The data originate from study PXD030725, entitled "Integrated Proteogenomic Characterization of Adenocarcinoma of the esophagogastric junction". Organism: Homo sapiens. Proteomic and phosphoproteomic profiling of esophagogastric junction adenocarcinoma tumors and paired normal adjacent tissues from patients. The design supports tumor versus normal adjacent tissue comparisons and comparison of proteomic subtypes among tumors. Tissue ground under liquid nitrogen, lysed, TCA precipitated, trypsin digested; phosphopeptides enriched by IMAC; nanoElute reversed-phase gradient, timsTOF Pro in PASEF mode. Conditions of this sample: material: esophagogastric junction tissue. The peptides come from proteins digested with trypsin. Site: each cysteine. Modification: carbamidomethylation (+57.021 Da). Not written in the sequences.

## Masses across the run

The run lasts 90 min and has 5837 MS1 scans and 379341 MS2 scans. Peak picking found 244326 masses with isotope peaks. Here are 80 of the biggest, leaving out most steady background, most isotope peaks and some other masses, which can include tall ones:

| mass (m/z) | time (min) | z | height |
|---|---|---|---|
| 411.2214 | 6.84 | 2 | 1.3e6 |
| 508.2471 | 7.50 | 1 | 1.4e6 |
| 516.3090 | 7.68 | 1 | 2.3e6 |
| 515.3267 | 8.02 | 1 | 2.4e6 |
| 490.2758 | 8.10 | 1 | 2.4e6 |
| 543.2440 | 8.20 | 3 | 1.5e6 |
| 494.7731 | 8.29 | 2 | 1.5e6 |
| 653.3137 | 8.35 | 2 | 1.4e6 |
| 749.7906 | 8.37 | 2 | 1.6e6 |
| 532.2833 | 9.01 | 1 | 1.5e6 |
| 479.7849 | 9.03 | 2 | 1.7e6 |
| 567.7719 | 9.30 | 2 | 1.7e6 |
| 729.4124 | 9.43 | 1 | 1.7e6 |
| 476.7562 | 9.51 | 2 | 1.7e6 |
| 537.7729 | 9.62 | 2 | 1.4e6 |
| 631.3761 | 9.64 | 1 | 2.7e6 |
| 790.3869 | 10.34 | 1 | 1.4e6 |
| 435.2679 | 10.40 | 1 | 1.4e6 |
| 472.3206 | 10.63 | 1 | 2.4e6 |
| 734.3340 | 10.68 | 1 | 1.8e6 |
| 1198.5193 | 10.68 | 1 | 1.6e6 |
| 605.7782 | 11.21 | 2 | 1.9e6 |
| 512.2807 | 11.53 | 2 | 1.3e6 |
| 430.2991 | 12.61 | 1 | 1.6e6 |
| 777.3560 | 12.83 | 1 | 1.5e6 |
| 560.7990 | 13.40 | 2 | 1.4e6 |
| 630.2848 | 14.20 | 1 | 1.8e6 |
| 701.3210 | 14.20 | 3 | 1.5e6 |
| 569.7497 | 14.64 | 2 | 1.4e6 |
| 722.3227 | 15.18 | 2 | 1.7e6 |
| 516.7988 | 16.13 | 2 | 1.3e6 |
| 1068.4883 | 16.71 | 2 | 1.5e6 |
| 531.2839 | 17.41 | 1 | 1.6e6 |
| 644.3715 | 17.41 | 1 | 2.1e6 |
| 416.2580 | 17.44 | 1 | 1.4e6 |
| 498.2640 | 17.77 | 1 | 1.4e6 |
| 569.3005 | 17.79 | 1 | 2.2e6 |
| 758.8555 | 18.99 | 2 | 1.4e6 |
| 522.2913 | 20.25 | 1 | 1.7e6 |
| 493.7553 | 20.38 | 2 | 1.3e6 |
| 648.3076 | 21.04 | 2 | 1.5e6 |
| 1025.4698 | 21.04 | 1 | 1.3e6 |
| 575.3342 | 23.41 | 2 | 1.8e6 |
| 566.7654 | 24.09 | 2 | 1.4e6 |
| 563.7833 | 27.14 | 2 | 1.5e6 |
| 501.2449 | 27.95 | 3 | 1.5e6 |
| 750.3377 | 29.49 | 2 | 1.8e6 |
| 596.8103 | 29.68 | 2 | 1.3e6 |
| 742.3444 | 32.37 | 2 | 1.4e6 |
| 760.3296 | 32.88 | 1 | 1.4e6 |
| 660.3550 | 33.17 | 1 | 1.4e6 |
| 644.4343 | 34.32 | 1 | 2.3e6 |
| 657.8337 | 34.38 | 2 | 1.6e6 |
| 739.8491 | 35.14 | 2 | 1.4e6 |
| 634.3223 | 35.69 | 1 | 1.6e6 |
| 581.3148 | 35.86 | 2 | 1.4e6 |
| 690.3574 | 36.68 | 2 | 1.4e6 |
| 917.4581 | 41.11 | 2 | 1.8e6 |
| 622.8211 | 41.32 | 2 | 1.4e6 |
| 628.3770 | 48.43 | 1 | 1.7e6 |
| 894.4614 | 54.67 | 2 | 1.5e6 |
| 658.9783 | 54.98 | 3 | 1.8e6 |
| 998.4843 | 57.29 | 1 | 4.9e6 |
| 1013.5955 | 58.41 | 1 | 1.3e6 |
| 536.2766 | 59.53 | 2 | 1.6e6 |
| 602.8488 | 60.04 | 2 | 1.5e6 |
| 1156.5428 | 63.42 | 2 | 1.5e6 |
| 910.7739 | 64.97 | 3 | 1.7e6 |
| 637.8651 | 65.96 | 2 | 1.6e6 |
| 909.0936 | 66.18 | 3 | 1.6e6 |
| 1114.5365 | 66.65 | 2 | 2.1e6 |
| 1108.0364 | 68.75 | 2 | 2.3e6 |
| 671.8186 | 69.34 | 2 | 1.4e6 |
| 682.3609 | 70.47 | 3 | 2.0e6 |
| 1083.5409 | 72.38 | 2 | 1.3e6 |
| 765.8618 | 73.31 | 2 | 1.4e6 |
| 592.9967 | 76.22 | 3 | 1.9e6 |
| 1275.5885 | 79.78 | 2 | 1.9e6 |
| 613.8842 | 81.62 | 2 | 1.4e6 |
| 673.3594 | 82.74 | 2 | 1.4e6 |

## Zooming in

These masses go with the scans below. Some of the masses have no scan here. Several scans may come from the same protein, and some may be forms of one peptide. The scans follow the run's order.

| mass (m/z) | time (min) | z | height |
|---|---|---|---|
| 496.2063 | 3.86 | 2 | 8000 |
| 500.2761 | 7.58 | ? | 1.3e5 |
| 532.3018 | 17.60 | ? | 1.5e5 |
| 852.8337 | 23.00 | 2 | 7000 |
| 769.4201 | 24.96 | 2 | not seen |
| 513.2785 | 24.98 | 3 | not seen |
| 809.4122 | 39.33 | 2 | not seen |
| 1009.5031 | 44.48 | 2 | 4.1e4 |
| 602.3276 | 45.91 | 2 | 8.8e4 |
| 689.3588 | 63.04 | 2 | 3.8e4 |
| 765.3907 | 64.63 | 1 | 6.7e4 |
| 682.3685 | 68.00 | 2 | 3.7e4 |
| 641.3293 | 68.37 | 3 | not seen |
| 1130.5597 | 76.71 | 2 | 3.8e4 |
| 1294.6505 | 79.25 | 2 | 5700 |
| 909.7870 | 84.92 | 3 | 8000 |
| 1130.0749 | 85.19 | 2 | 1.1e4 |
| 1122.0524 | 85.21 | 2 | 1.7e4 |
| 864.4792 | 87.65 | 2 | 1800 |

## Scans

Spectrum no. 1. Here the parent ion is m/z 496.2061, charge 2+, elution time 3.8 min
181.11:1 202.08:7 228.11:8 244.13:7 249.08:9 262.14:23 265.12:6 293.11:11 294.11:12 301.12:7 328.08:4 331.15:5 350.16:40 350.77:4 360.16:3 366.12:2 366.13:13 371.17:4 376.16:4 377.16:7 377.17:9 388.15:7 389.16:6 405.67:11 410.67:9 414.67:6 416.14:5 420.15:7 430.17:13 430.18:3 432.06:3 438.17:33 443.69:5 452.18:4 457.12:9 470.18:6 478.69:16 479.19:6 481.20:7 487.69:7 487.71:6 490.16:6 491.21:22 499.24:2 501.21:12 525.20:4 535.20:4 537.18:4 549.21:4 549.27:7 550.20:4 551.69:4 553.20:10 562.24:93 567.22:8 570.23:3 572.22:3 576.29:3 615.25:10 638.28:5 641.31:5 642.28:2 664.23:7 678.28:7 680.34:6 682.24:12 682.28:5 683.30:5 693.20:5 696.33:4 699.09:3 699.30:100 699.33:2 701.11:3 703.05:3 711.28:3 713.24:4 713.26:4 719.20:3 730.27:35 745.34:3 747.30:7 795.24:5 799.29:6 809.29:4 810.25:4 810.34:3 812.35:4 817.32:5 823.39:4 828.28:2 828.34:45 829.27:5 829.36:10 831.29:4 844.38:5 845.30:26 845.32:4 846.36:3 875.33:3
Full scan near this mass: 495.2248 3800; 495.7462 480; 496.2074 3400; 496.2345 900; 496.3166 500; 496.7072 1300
Marked peaks:
  244.13 y2-H2O
  262.14 y2
  265.12 a2
  293.11 b2
  350.16 y6++
  377.17 y3
  405.67 y7-H2O++
  414.67 y7++
  416.14 int ANDD
  430.17 b3
  438.17 int HAND
  487.69 prec-NH3++
  491.21 y4
  501.21 b4
  562.24 y5
  615.25 b5
  682.28 y6-NH3
  699.30 y6
  713.26 b6-NH3
  730.27 b6
  810.34 y7-H2O
  828.28 b7-NH3
  828.34 y7
  845.30 b7
Peptide: YEHANDDK
Reliability: 0.99
Source protein: Pyridoxal-dependent decarboxylase domain-containing protein 1 (PDXDC1, Q6P996)

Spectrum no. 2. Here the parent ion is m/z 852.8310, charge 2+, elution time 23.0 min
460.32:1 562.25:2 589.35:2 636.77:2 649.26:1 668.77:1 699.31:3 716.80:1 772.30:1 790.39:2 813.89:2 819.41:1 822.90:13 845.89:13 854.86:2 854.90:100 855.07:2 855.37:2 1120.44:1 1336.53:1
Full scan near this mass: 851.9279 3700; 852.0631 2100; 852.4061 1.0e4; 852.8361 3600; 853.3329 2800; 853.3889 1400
Marked peaks:
  562.25 y4
  649.26 y10++
  699.31 y5
Peptide: YEN(+0.98)GCAYFHEEER
Reliability: 0.70
Source protein: Pyridoxal-dependent decarboxylase domain-containing protein 1 (PDXDC1, Q6P996) (or a close relative), if the peptide is right

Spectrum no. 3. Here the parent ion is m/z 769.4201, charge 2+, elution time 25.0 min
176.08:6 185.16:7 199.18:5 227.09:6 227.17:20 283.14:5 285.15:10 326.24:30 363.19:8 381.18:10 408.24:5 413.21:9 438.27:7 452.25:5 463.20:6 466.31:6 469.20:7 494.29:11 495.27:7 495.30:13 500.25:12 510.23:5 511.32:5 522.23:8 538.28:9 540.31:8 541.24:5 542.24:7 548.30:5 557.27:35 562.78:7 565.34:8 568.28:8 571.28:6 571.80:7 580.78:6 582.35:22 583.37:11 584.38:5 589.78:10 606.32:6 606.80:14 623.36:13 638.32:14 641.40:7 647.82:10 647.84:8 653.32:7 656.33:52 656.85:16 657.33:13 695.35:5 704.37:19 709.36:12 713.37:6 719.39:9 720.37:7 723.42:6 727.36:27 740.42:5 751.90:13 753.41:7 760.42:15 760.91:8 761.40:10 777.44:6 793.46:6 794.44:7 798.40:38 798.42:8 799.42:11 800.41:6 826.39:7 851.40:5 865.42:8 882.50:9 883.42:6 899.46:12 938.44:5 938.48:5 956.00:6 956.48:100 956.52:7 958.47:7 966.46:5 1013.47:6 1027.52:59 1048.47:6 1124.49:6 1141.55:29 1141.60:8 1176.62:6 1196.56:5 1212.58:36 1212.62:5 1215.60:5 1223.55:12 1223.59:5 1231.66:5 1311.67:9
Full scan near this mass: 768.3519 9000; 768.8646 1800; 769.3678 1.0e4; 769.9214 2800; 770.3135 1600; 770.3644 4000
Marked peaks:
  199.18 a2
  227.17 b2
  285.15 int VAN
  326.24 b3
  363.19 y3
  494.29 b5-NH3
  500.25 y4
  511.32 b5
  557.27 y5
  562.78 y12-NH3++
  565.34 b6-NH3
  571.28 y12++
  582.35 b6
  606.80 y13++
  638.32 y6-H2O
  647.82 y14-NH3++
  656.33 y6
  704.37 y15-NH3++
  709.36 y7-H2O
  727.36 y7
  740.42 b8
  760.42 prec-H2O++
  760.91 prec-NH3++
  793.46 b9-H2O
  794.44 b9-NH3
  798.40 y8
  882.50 b10
  899.46 y9
  938.48 y10-H2O
  956.48 y10
  1027.52 y11
  1141.55 y12
  1212.58 y13
  1311.67 y14
Peptide: LLVANAGTAAVGHTDK
Reliability: 0.99
Source protein: Pyridoxal-dependent decarboxylase domain-containing protein 1 (PDXDC1, Q6P996) (or a close relative)

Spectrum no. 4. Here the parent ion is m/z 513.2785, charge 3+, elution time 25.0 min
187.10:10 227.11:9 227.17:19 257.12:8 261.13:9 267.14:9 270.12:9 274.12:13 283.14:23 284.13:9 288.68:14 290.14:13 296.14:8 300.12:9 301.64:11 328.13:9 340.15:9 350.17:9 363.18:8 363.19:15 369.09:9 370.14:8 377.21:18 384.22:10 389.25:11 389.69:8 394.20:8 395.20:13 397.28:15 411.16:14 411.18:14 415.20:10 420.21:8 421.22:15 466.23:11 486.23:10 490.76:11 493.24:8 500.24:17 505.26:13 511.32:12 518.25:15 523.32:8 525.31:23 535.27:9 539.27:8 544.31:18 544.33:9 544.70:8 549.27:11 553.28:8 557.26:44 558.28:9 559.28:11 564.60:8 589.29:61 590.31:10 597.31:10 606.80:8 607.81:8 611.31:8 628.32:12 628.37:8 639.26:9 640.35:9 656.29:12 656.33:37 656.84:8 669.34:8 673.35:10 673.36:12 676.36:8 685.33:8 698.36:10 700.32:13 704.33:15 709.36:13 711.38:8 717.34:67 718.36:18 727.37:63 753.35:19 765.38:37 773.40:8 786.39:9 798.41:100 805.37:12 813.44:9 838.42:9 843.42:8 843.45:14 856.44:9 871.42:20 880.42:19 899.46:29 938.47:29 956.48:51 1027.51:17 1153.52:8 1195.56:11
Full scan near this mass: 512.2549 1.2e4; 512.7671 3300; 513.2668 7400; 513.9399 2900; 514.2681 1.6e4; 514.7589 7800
The same neutral mass as scan 3, at another charge and at about the same time. The peaks in common include scan 3's y5, y6, y7, y8, y9, y10, y11 and y13++.
Marked peaks:
  227.17 b2
  296.14 int GHT
  363.19 y3
  395.20 int VGHT
  397.28 b4
  411.16 int GHTD
  500.24 y4
  505.26 y11-H2O++
  511.32 b5
  557.26 y5
  606.80 y13++
  656.33 y6
  709.36 y7-H2O
  727.37 y7
  798.41 y8
  899.46 y9
  938.47 y10-H2O
  956.48 y10
  1027.51 y11
  1195.56 y13-NH3
Peptide: LLVANAGTAAVGHTDK
Reliability: 0.99
Source protein: Pyridoxal-dependent decarboxylase domain-containing protein 1 (PDXDC1, Q6P996) (or a close relative)

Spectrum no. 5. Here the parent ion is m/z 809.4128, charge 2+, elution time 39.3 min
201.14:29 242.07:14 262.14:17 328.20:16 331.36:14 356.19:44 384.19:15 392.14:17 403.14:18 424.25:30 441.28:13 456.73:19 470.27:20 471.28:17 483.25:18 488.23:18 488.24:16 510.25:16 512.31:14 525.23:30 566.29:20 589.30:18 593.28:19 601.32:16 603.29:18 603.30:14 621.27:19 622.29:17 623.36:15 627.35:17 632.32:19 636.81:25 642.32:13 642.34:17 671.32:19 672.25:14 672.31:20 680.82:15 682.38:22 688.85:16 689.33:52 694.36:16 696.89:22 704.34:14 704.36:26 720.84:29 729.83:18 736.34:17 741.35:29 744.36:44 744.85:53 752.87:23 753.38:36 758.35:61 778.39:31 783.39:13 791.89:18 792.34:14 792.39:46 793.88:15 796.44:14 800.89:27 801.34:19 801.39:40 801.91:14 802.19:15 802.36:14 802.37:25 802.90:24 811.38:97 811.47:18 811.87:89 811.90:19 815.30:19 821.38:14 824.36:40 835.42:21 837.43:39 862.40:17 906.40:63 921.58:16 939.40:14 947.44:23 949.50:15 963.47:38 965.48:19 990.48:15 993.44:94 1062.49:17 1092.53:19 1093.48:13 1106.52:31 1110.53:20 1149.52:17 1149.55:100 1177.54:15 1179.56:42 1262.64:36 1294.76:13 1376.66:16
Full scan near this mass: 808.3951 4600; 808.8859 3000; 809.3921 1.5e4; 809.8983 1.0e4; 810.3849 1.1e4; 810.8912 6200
Marked peaks:
  328.20 a3
  356.19 b3
  688.85 y13++
  694.36 b13-H2O++
  744.36 y14-NH3++
  752.87 y14++
  753.38 y14++ M+1
  778.39 y7
  783.39 b7
  800.89 prec-NH3++
  801.39 prec-NH3++ M+1
  835.42 y8
  963.47 y9
  1092.53 y10
  1149.55 y11
  1179.56 b11
  1262.64 y12
  1376.66 y13
Peptide: IQNIGEQGHMALLGH
Reliability: 0.99
Source protein: Pyridoxal-dependent decarboxylase domain-containing protein 1 (PDXDC1, Q6P996)

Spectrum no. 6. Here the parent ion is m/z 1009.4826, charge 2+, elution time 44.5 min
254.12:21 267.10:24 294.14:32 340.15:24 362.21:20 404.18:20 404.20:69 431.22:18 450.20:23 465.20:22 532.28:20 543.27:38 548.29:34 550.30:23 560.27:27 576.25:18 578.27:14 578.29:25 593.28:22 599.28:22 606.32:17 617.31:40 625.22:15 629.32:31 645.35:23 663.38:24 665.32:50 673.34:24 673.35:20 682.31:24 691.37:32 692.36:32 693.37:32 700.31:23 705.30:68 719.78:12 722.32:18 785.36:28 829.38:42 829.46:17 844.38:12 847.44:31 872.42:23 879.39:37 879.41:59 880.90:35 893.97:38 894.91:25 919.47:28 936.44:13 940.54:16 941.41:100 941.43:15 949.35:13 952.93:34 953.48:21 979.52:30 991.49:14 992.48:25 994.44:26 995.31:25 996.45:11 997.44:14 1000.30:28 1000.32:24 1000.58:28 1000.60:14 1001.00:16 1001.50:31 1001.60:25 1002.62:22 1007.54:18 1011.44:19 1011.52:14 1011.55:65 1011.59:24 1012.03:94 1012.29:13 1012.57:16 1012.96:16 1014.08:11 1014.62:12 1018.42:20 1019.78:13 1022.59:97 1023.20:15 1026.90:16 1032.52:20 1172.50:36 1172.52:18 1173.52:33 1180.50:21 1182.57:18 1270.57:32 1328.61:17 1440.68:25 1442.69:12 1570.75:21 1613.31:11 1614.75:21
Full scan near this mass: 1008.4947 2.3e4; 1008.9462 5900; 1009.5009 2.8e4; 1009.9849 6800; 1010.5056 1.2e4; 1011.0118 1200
Marked peaks:
  362.21 b3
  404.20 y3
  431.22 b4-H2O
  465.20 int FTSE
  560.27 b5-H2O
  576.25 y5
  578.29 b5
  673.35 b6-H2O
  691.37 b6
  705.30 y6
  785.36 y14++
  829.46 b8-H2O
  847.44 b8
  879.41 y16++
  936.44 b17++
  941.41 y8
  952.93 y17++
  1270.57 y11
  1440.68 y13
  1442.69 b13
  1614.75 b15
Peptide: LFTSELGVTEHVEGDPCK
Reliability: 0.99
Source protein: Triple functional domain protein (TRIO, O75962)

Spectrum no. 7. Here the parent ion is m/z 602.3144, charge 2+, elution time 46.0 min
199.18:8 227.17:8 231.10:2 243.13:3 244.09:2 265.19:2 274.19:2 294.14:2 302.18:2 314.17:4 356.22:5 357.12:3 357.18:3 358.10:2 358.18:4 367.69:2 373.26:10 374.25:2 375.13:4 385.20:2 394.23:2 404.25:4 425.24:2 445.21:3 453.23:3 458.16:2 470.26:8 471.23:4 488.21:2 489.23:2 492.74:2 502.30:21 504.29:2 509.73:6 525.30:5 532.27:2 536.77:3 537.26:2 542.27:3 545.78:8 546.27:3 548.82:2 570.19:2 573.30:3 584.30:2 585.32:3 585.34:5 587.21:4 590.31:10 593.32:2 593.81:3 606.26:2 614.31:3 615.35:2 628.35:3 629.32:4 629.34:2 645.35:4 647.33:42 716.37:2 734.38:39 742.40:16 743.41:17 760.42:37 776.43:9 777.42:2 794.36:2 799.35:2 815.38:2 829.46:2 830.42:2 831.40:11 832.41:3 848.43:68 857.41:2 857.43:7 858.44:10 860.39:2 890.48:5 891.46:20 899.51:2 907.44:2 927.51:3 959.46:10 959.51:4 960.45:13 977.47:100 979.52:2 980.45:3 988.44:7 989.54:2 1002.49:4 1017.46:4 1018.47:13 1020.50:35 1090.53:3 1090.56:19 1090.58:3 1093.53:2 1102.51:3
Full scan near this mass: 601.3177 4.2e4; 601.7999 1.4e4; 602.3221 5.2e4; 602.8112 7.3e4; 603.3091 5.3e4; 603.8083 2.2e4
Marked peaks:
  199.18 a2
  227.17 b2
  231.10 int TE
  243.13 int LE
  274.19 y2
  302.18 y5++
  356.22 b3
  357.12 int ENM-H2O
  357.18 int LEN
  367.69 y6++
  373.26 y3
  375.13 int ENM
  453.23 b4-NH3
  470.26 b4
  502.30 y4
  536.77 y9-H2O++
  537.26 y9-NH3++
  545.78 y9++
  585.34 y5-H2O
  593.32 prec-H2O++
  593.81 prec-NH3++
  716.37 y6-H2O
  734.38 y6
  830.42 y7-H2O
  831.40 b7
  848.43 y7
  959.46 y8-H2O
  960.45 y8-NH3
  977.47 y8
  1090.56 y9
Peptide: LLENMTEVVR
Reliability: 0.99
Source protein: Pyridoxal-dependent decarboxylase domain-containing protein 1 (PDXDC1, Q6P996)
Likely interfering peptide: AIEMLGGELGSK (2+), giving b3 314.17, y4 404.25, b4 445.21, y6 590.31, y7 647.33, y8 760.42, y9 891.46, y10 1020.50

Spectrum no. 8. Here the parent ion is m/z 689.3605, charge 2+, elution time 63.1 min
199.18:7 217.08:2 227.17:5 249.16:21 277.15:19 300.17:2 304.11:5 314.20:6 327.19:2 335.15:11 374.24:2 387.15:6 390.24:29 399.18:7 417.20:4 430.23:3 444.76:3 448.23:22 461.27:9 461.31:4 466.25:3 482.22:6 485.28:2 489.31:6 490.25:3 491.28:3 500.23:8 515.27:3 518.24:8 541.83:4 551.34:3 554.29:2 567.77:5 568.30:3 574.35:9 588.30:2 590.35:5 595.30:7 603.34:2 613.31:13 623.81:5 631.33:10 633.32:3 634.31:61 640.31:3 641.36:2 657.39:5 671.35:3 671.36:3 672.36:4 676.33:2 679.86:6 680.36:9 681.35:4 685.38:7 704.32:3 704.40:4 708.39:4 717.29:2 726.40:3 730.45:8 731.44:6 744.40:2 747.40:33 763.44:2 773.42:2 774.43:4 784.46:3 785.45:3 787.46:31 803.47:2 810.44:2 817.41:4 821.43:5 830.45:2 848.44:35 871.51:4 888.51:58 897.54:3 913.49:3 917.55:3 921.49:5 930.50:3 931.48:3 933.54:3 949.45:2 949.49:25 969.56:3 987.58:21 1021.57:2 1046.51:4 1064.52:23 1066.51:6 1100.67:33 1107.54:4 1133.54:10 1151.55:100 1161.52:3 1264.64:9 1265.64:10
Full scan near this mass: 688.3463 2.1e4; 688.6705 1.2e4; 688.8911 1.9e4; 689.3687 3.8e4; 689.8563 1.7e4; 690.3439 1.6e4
Marked peaks:
  199.18 a2
  227.17 b2
  300.17 int LW
  304.11 int SDT
  314.20 b3
  335.15 y2
  448.23 y3
  466.25 y7-H2O++
  567.77 y9-NH3++
  613.31 b6-H2O
  623.81 y10-H2O++
  631.33 b6
  634.31 y4
  680.36 prec-H2O++
  726.40 b7-H2O
  747.40 y5
  830.45 y6-H2O
  848.44 y6
  930.50 b8
  931.48 y7-H2O
  949.49 y7
  1046.51 y8-H2O
  1064.52 y8
  1133.54 y9-H2O
  1151.55 y9
  1264.64 y10
  1265.64 y10 M+1
Peptide: ILSDTTLWLCR
Reliability: 0.99
Source protein: Pyridoxal-dependent decarboxylase domain-containing protein 1 (PDXDC1, Q6P996) (or a close relative)
Likely interfering peptide: YILVTGGVISGIGK (2+), giving b2 277.15, y4 374.24, b3 390.24, y5 461.27, b4 489.31, y6 574.35, b5 590.35, b7 704.40, y8 730.45, y9 787.46, b8 803.47, y10 888.51, y11 987.58, y12 1100.67

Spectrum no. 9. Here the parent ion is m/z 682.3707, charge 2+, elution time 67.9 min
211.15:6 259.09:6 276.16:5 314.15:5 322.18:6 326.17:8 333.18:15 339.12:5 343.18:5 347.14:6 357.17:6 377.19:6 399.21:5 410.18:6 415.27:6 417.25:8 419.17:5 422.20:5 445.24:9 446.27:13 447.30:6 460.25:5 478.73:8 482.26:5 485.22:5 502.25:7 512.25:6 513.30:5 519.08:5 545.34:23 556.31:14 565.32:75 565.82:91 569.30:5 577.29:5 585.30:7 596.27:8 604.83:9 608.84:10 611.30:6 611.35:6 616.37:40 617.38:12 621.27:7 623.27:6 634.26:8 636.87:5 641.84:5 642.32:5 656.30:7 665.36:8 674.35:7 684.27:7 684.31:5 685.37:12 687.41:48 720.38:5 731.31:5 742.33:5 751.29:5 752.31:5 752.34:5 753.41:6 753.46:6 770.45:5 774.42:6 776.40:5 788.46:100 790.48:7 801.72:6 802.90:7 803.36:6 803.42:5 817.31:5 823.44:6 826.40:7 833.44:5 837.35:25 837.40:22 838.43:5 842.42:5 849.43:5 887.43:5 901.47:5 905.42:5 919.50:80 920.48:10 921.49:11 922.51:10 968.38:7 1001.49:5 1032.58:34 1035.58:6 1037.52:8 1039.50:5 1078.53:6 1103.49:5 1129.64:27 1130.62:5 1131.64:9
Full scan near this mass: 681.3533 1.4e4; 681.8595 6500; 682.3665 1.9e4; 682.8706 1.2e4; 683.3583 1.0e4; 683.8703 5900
Marked peaks:
  314.15 b3-H2O
  333.18 y3
  445.24 b4
  446.27 y4
  460.25 y9++
  545.34 y5
  556.31 y11-H2O++
  565.32 y11++
  565.82 y11++ M+1
  585.30 int PLMTAA
  608.84 y12++
  616.37 y6
  687.41 y7
  770.45 y8-H2O
  788.46 y8
  901.47 y9-H2O
  919.50 y9
  1032.58 y10
  1129.64 y11
Peptide: FSPLMTAAVLGTR
Reliability: 0.99
Source protein: Pyridoxal-dependent decarboxylase domain-containing protein 1 (PDXDC1, Q6P996)

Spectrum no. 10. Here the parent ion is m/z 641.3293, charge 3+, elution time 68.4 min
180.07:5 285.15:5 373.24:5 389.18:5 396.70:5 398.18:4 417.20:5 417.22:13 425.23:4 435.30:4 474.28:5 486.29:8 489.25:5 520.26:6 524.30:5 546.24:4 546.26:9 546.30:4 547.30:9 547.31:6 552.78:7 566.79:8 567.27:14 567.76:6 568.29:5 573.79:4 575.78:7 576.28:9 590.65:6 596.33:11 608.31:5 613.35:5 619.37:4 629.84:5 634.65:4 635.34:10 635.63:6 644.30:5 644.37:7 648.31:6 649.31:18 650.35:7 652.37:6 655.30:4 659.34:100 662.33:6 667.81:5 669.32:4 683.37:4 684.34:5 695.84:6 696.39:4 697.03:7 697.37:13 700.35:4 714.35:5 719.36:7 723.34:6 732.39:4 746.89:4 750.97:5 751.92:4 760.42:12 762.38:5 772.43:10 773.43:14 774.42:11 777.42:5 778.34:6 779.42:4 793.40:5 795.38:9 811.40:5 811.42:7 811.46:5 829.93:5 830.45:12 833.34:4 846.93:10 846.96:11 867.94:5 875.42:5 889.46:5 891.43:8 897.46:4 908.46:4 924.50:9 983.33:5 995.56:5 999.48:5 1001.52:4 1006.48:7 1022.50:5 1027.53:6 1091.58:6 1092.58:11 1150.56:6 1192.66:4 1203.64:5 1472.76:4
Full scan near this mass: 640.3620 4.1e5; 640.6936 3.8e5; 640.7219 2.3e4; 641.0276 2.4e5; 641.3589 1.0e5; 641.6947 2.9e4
Marked peaks:
  389.18 b6-H2O++
  398.18 b3-H2O
  417.22 y3
  546.26 y4
  566.79 b9-H2O++
  567.27 b9-NH3++
  575.78 b9++
  576.28 b9++ M+1
  635.34 prec-H2O+++
  648.31 b5-H2O
  649.31 b5-NH3
  659.34 y5
  697.37 y11++
  772.43 y6
  778.34 b6-NH3
  795.38 b6
  846.93 y13++
  891.43 b7-NH3
  897.46 y14++
  908.46 b7
  1022.50 b8
  1150.56 b9
Peptide: QTWIHEINQILENQR
Reliability: 0.99
Source protein: Triple functional domain protein (TRIO, O75962)

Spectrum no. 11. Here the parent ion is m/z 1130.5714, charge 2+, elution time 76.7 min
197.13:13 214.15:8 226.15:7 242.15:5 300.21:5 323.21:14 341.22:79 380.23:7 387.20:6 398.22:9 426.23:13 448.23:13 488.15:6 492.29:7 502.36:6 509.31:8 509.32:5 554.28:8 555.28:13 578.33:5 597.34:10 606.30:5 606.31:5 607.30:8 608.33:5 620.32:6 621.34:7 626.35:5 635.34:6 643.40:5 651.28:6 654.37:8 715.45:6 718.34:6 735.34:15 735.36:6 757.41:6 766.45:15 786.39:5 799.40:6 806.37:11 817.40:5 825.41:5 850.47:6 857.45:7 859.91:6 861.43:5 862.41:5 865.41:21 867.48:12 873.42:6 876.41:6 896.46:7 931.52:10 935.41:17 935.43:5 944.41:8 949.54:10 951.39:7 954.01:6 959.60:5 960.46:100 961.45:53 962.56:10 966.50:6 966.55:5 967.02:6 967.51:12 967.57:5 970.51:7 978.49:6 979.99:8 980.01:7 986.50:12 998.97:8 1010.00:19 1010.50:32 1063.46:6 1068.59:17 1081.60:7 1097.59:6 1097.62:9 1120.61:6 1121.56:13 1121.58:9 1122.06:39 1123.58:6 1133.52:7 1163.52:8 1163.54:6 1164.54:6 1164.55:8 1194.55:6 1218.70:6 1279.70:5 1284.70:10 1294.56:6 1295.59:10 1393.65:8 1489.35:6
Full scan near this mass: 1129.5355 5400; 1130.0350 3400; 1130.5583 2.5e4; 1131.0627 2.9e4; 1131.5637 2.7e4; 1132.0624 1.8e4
Marked peaks:
  197.13 int VP
  214.15 a2
  242.15 b2
  323.21 b3-H2O
  341.22 b3
  426.23 int PASGL
  448.23 y3
  492.29 b5-NH3
  509.31 b5
  578.33 b6-H2O
  606.30 y5
  635.34 b7-H2O
  735.34 y6
  766.45 b8
  806.37 y7
  850.47 b9-NH3
  867.48 b9
  876.41 y16++
  935.43 y8
  949.54 b10-NH3
  960.46 y18++
  966.55 b10
  1010.00 y19++
  1010.50 y19++ M+1
  1097.59 b11
  1121.56 prec-H2O++
  1122.06 prec-NH3++
  1163.54 y10
  1164.54 y10 M+1
  1164.55 y10 M+1
  1294.56 y11
  1393.65 y12
Peptide: QLVPASGLTVMDLEAEGTCLR
Reliability: 0.99
Source protein: Pyridoxal-dependent decarboxylase domain-containing protein 1 (PDXDC1, Q6P996) (or a close relative)

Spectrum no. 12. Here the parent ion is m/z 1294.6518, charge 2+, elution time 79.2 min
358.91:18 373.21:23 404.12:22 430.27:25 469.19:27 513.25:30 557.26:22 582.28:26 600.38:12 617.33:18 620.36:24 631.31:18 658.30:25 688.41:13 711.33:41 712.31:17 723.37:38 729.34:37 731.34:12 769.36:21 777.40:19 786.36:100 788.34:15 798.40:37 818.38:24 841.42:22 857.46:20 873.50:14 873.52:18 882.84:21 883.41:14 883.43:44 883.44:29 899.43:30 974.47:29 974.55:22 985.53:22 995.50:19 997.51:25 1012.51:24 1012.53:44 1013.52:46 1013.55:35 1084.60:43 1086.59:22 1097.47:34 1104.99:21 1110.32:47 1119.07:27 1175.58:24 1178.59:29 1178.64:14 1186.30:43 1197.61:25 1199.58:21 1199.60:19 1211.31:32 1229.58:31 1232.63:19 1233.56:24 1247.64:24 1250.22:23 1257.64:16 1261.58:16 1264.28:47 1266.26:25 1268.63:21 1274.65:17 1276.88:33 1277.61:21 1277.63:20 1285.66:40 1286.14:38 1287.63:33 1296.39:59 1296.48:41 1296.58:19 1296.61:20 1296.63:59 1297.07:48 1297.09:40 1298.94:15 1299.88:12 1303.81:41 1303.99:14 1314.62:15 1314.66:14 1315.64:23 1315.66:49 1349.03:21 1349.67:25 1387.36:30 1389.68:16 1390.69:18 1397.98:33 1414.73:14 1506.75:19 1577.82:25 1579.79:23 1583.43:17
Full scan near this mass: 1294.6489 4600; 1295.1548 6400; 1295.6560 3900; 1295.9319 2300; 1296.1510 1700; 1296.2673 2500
Marked peaks:
  430.27 y4
  469.19 b4-NH3
  557.26 b5
  600.38 y6
  658.30 b6
  711.33 b7-H2O
  712.31 b7-NH3
  729.34 b7
  786.36 b8
  873.50 y8
  899.43 b9
  995.50 b10-NH3
  1012.53 b10
  1084.60 y10
  1175.58 b11
  1199.60 y11
  1257.64 b12-NH3
  1274.65 b12
  1285.66 prec-H2O++
  1286.14 prec-NH3++
  1296.63 y12-H2O
  1314.66 y12
  1389.68 b13
  1390.69 b13 M+1
Peptide: QEVEATAGLLYVDDPNWSGIGVVR
Reliability: 0.99
Source protein: Pyridoxal-dependent decarboxylase domain-containing protein 1 (PDXDC1, Q6P996)

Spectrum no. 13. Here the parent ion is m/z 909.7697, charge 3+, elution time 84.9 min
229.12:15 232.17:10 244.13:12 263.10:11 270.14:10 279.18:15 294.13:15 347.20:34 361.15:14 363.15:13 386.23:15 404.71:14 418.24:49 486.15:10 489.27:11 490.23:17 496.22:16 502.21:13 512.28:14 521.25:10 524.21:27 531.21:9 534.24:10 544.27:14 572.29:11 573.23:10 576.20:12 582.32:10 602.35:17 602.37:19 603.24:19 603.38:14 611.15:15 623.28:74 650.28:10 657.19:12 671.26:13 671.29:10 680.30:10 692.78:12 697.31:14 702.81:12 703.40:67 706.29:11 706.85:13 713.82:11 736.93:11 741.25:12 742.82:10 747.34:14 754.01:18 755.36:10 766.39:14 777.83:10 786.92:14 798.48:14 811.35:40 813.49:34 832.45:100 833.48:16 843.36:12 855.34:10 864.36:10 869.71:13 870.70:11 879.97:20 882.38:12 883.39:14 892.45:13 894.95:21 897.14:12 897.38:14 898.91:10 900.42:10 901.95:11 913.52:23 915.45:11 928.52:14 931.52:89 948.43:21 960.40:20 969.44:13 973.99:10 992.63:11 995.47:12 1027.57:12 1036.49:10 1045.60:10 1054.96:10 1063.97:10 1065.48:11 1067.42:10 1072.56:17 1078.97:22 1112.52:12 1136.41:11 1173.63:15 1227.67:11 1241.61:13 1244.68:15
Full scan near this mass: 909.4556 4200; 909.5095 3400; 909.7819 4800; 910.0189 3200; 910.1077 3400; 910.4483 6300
Marked peaks:
  244.13 int AAT
  347.20 y3
  361.15 b3
  418.24 y4
  489.27 y5
  496.22 a4
  524.21 b4
  602.37 y6
  623.28 b5
  680.30 b6
  703.40 y7
  811.35 b7
  832.45 y8
  864.36 b8-H2O
  882.38 b8
  913.52 y9-H2O
  931.52 y9
  1027.57 y10-NH3
  1173.63 y11
  1227.67 y12-NH3
  1244.68 y12
Peptide: SCLYVGMASDNVDAAELVETIAATAR
Reliability: 0.99
Source protein: Pyridoxal-dependent decarboxylase domain-containing protein 1 (PDXDC1, Q6P996)

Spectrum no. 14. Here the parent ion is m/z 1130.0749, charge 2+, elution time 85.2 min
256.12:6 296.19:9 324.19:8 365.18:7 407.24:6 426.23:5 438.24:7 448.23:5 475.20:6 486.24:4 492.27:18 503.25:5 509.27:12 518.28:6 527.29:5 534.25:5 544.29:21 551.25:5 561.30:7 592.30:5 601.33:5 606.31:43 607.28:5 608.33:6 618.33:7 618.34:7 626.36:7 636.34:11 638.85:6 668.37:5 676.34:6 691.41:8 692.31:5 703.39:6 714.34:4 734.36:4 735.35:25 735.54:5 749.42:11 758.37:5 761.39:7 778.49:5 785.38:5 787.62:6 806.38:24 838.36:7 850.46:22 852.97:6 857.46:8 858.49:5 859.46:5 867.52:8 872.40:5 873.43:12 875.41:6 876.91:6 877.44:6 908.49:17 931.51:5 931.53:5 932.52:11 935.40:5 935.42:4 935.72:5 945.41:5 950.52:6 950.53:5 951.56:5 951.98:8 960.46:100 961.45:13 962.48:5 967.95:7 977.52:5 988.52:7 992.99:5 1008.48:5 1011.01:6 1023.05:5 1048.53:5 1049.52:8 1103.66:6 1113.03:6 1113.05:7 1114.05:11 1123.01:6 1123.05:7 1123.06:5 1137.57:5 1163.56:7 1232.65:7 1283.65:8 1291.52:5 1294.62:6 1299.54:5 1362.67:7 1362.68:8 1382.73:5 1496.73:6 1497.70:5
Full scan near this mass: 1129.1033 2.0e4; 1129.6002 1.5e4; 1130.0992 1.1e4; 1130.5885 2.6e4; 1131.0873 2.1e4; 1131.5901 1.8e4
Relative to scan 11, the neutral mass is about 0.99 Da lighter. Shared peaks include scan 11's y3, y5, y6, y7 and y8.
Marked peaks:
  296.19 a3
  324.19 b3
  448.23 y3
  492.27 b5
  561.30 b6-H2O
  606.31 y5
  608.33 a7
  618.33 b7-H2O
  636.34 b7
  735.35 y6
  749.42 b8
  806.38 y7
  850.46 b9
  875.41 y16-H2O++
  931.53 b10-H2O
  932.52 b10-NH3
  935.42 y8
Peptide: (-17.03)-QLVPASGLTVM(+15.99)DLEAEGTCLR
Reliability: 0.90
Source protein: Pyridoxal-dependent decarboxylase domain-containing protein 1 (PDXDC1, Q6P996) (or a close relative)
Likely interfering peptide: AVANETGAFFFLINGPEIMSK (2+), giving y3 365.18, b8 714.34, y7 761.39, y9 988.52, b10 1008.48

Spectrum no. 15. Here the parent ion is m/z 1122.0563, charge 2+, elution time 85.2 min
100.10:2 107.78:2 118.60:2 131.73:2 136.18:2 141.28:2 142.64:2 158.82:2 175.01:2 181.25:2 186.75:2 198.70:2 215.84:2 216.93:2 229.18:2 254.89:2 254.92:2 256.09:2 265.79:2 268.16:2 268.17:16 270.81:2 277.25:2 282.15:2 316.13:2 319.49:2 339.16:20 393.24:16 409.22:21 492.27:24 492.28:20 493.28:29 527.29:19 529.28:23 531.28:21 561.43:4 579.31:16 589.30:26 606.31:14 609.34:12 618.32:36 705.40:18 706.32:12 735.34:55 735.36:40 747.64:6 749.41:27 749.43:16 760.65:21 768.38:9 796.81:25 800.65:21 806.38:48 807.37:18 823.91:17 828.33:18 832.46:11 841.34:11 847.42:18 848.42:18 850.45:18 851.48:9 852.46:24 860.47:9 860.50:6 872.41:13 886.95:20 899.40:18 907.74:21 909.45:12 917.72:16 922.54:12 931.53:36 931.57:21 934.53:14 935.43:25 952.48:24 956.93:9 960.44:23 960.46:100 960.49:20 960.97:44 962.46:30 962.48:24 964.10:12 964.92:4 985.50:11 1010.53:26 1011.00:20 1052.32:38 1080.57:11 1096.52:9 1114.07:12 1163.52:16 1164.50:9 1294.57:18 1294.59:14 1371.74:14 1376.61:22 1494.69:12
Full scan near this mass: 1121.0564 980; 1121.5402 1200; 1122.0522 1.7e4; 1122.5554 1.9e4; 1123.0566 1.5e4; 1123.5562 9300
Compared with scan 14, this peptide measures about 16.04 Da lighter. The peaks in common include that scan's b5, b8, y5, y6, y7 and y8.
Marked peaks:
  492.28 b5
  531.28 y4-H2O
  579.31 b6
  606.31 y5
  618.32 b7-H2O
  735.34 y6
  749.41 b8
  806.38 y7
  823.91 y15-H2O++
  832.46 b9-H2O
  931.53 b10-H2O
  935.43 y8
  960.46 y18++
  1080.57 b11
  1163.52 y10
  1294.57 y11
  1376.61 y12-NH3
  1494.69 y13
Peptide: (-17.03)-QLVPASGLTVMDLEAEGTCLR
Reliability: 0.99
Source protein: Pyridoxal-dependent decarboxylase domain-containing protein 1 (PDXDC1, Q6P996) (or a close relative)

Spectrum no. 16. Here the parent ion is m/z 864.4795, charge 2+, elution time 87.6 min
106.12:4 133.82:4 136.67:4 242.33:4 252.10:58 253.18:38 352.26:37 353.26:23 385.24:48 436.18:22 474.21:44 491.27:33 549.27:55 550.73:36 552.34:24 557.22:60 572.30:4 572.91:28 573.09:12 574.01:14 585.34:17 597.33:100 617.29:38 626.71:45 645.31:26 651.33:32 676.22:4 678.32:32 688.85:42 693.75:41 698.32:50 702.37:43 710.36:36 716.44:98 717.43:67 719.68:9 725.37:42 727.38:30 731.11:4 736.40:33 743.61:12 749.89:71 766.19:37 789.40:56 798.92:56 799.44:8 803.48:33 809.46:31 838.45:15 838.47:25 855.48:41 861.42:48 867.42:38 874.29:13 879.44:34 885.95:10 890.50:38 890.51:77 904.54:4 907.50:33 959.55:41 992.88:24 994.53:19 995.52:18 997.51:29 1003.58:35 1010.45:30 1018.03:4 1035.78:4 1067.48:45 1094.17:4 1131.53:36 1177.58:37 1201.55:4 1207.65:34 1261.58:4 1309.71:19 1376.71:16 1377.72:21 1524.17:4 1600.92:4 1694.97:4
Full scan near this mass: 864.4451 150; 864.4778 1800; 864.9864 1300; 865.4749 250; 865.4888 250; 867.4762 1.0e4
Marked peaks:
  352.26 b3
  688.85 y12++
  716.44 y6
  725.37 b6
  803.48 y7
  838.45 b7
  855.48 prec-H2O++
  890.51 y8
  1003.58 y9
  1376.71 y12
  1377.72 y12 M+1
Peptide: (+26.02)-ILVEDELSSPVVVFR
Reliability: 0.40
Source protein: Pyridoxal-dependent decarboxylase domain-containing protein 1 (PDXDC1, Q6P996) (or a close relative), if the peptide is right

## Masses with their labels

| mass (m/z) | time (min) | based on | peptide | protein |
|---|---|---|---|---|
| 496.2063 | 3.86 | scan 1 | YEHANDDK | PDXDC1 |
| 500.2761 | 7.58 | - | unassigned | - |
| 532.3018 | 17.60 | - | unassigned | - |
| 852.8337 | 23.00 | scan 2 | YEN(+0.98)GCAYFHEEER (uncertain) | PDXDC1 (or a close relative), if the peptide is right |
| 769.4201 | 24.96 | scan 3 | LLVANAGTAAVGHTDK | PDXDC1 (or a close relative) |
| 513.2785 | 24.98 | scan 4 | LLVANAGTAAVGHTDK | PDXDC1 (or a close relative) |
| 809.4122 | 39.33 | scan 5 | IQNIGEQGHMALLGH | PDXDC1 |
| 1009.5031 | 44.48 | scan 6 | LFTSELGVTEHVEGDPCK | TRIO |
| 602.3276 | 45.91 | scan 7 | LLENMTEVVR | PDXDC1 |
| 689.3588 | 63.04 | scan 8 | ILSDTTLWLCR | PDXDC1 (or a close relative) |
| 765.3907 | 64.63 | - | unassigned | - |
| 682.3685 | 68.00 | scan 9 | FSPLMTAAVLGTR | PDXDC1 |
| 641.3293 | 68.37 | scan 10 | QTWIHEINQILENQR | TRIO |
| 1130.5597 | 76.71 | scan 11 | QLVPASGLTVMDLEAEGTCLR | PDXDC1 (or a close relative) |
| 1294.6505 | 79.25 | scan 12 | QEVEATAGLLYVDDPNWSGIGVVR | PDXDC1 |
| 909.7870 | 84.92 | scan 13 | SCLYVGMASDNVDAAELVETIAATAR | PDXDC1 |
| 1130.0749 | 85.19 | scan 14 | (-17.03)-QLVPASGLTVM(+15.99)DLEAEGTCLR | PDXDC1 (or a close relative) |
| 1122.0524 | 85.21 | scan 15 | (-17.03)-QLVPASGLTVMDLEAEGTCLR | PDXDC1 (or a close relative) |
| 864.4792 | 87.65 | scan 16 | (+26.02)-ILVEDELSSPVVVFR (only a guess) | PDXDC1 (or a close relative), if the peptide is right |

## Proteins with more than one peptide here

- Scans 1, 3, 4, 5, 7, 8, 9, 11, 12, 13, 14 and 15: 9 peptides of Pyridoxal-dependent decarboxylase domain-containing protein 1 (PDXDC1, Q6P996). These scans cover residues 82-96, 117-127, 237-252, 438-471, 501-532, 572-597 and 605-614 of its 788 residues. 3 of the peptides could also come from a close relative. Scans 2 and 16 may belong here too.
- Scans 6 and 10: 2 peptides of Triple functional domain protein (TRIO, O75962). These scans cover residues 1537-1554 and 2260-2274 of its 3097 residues.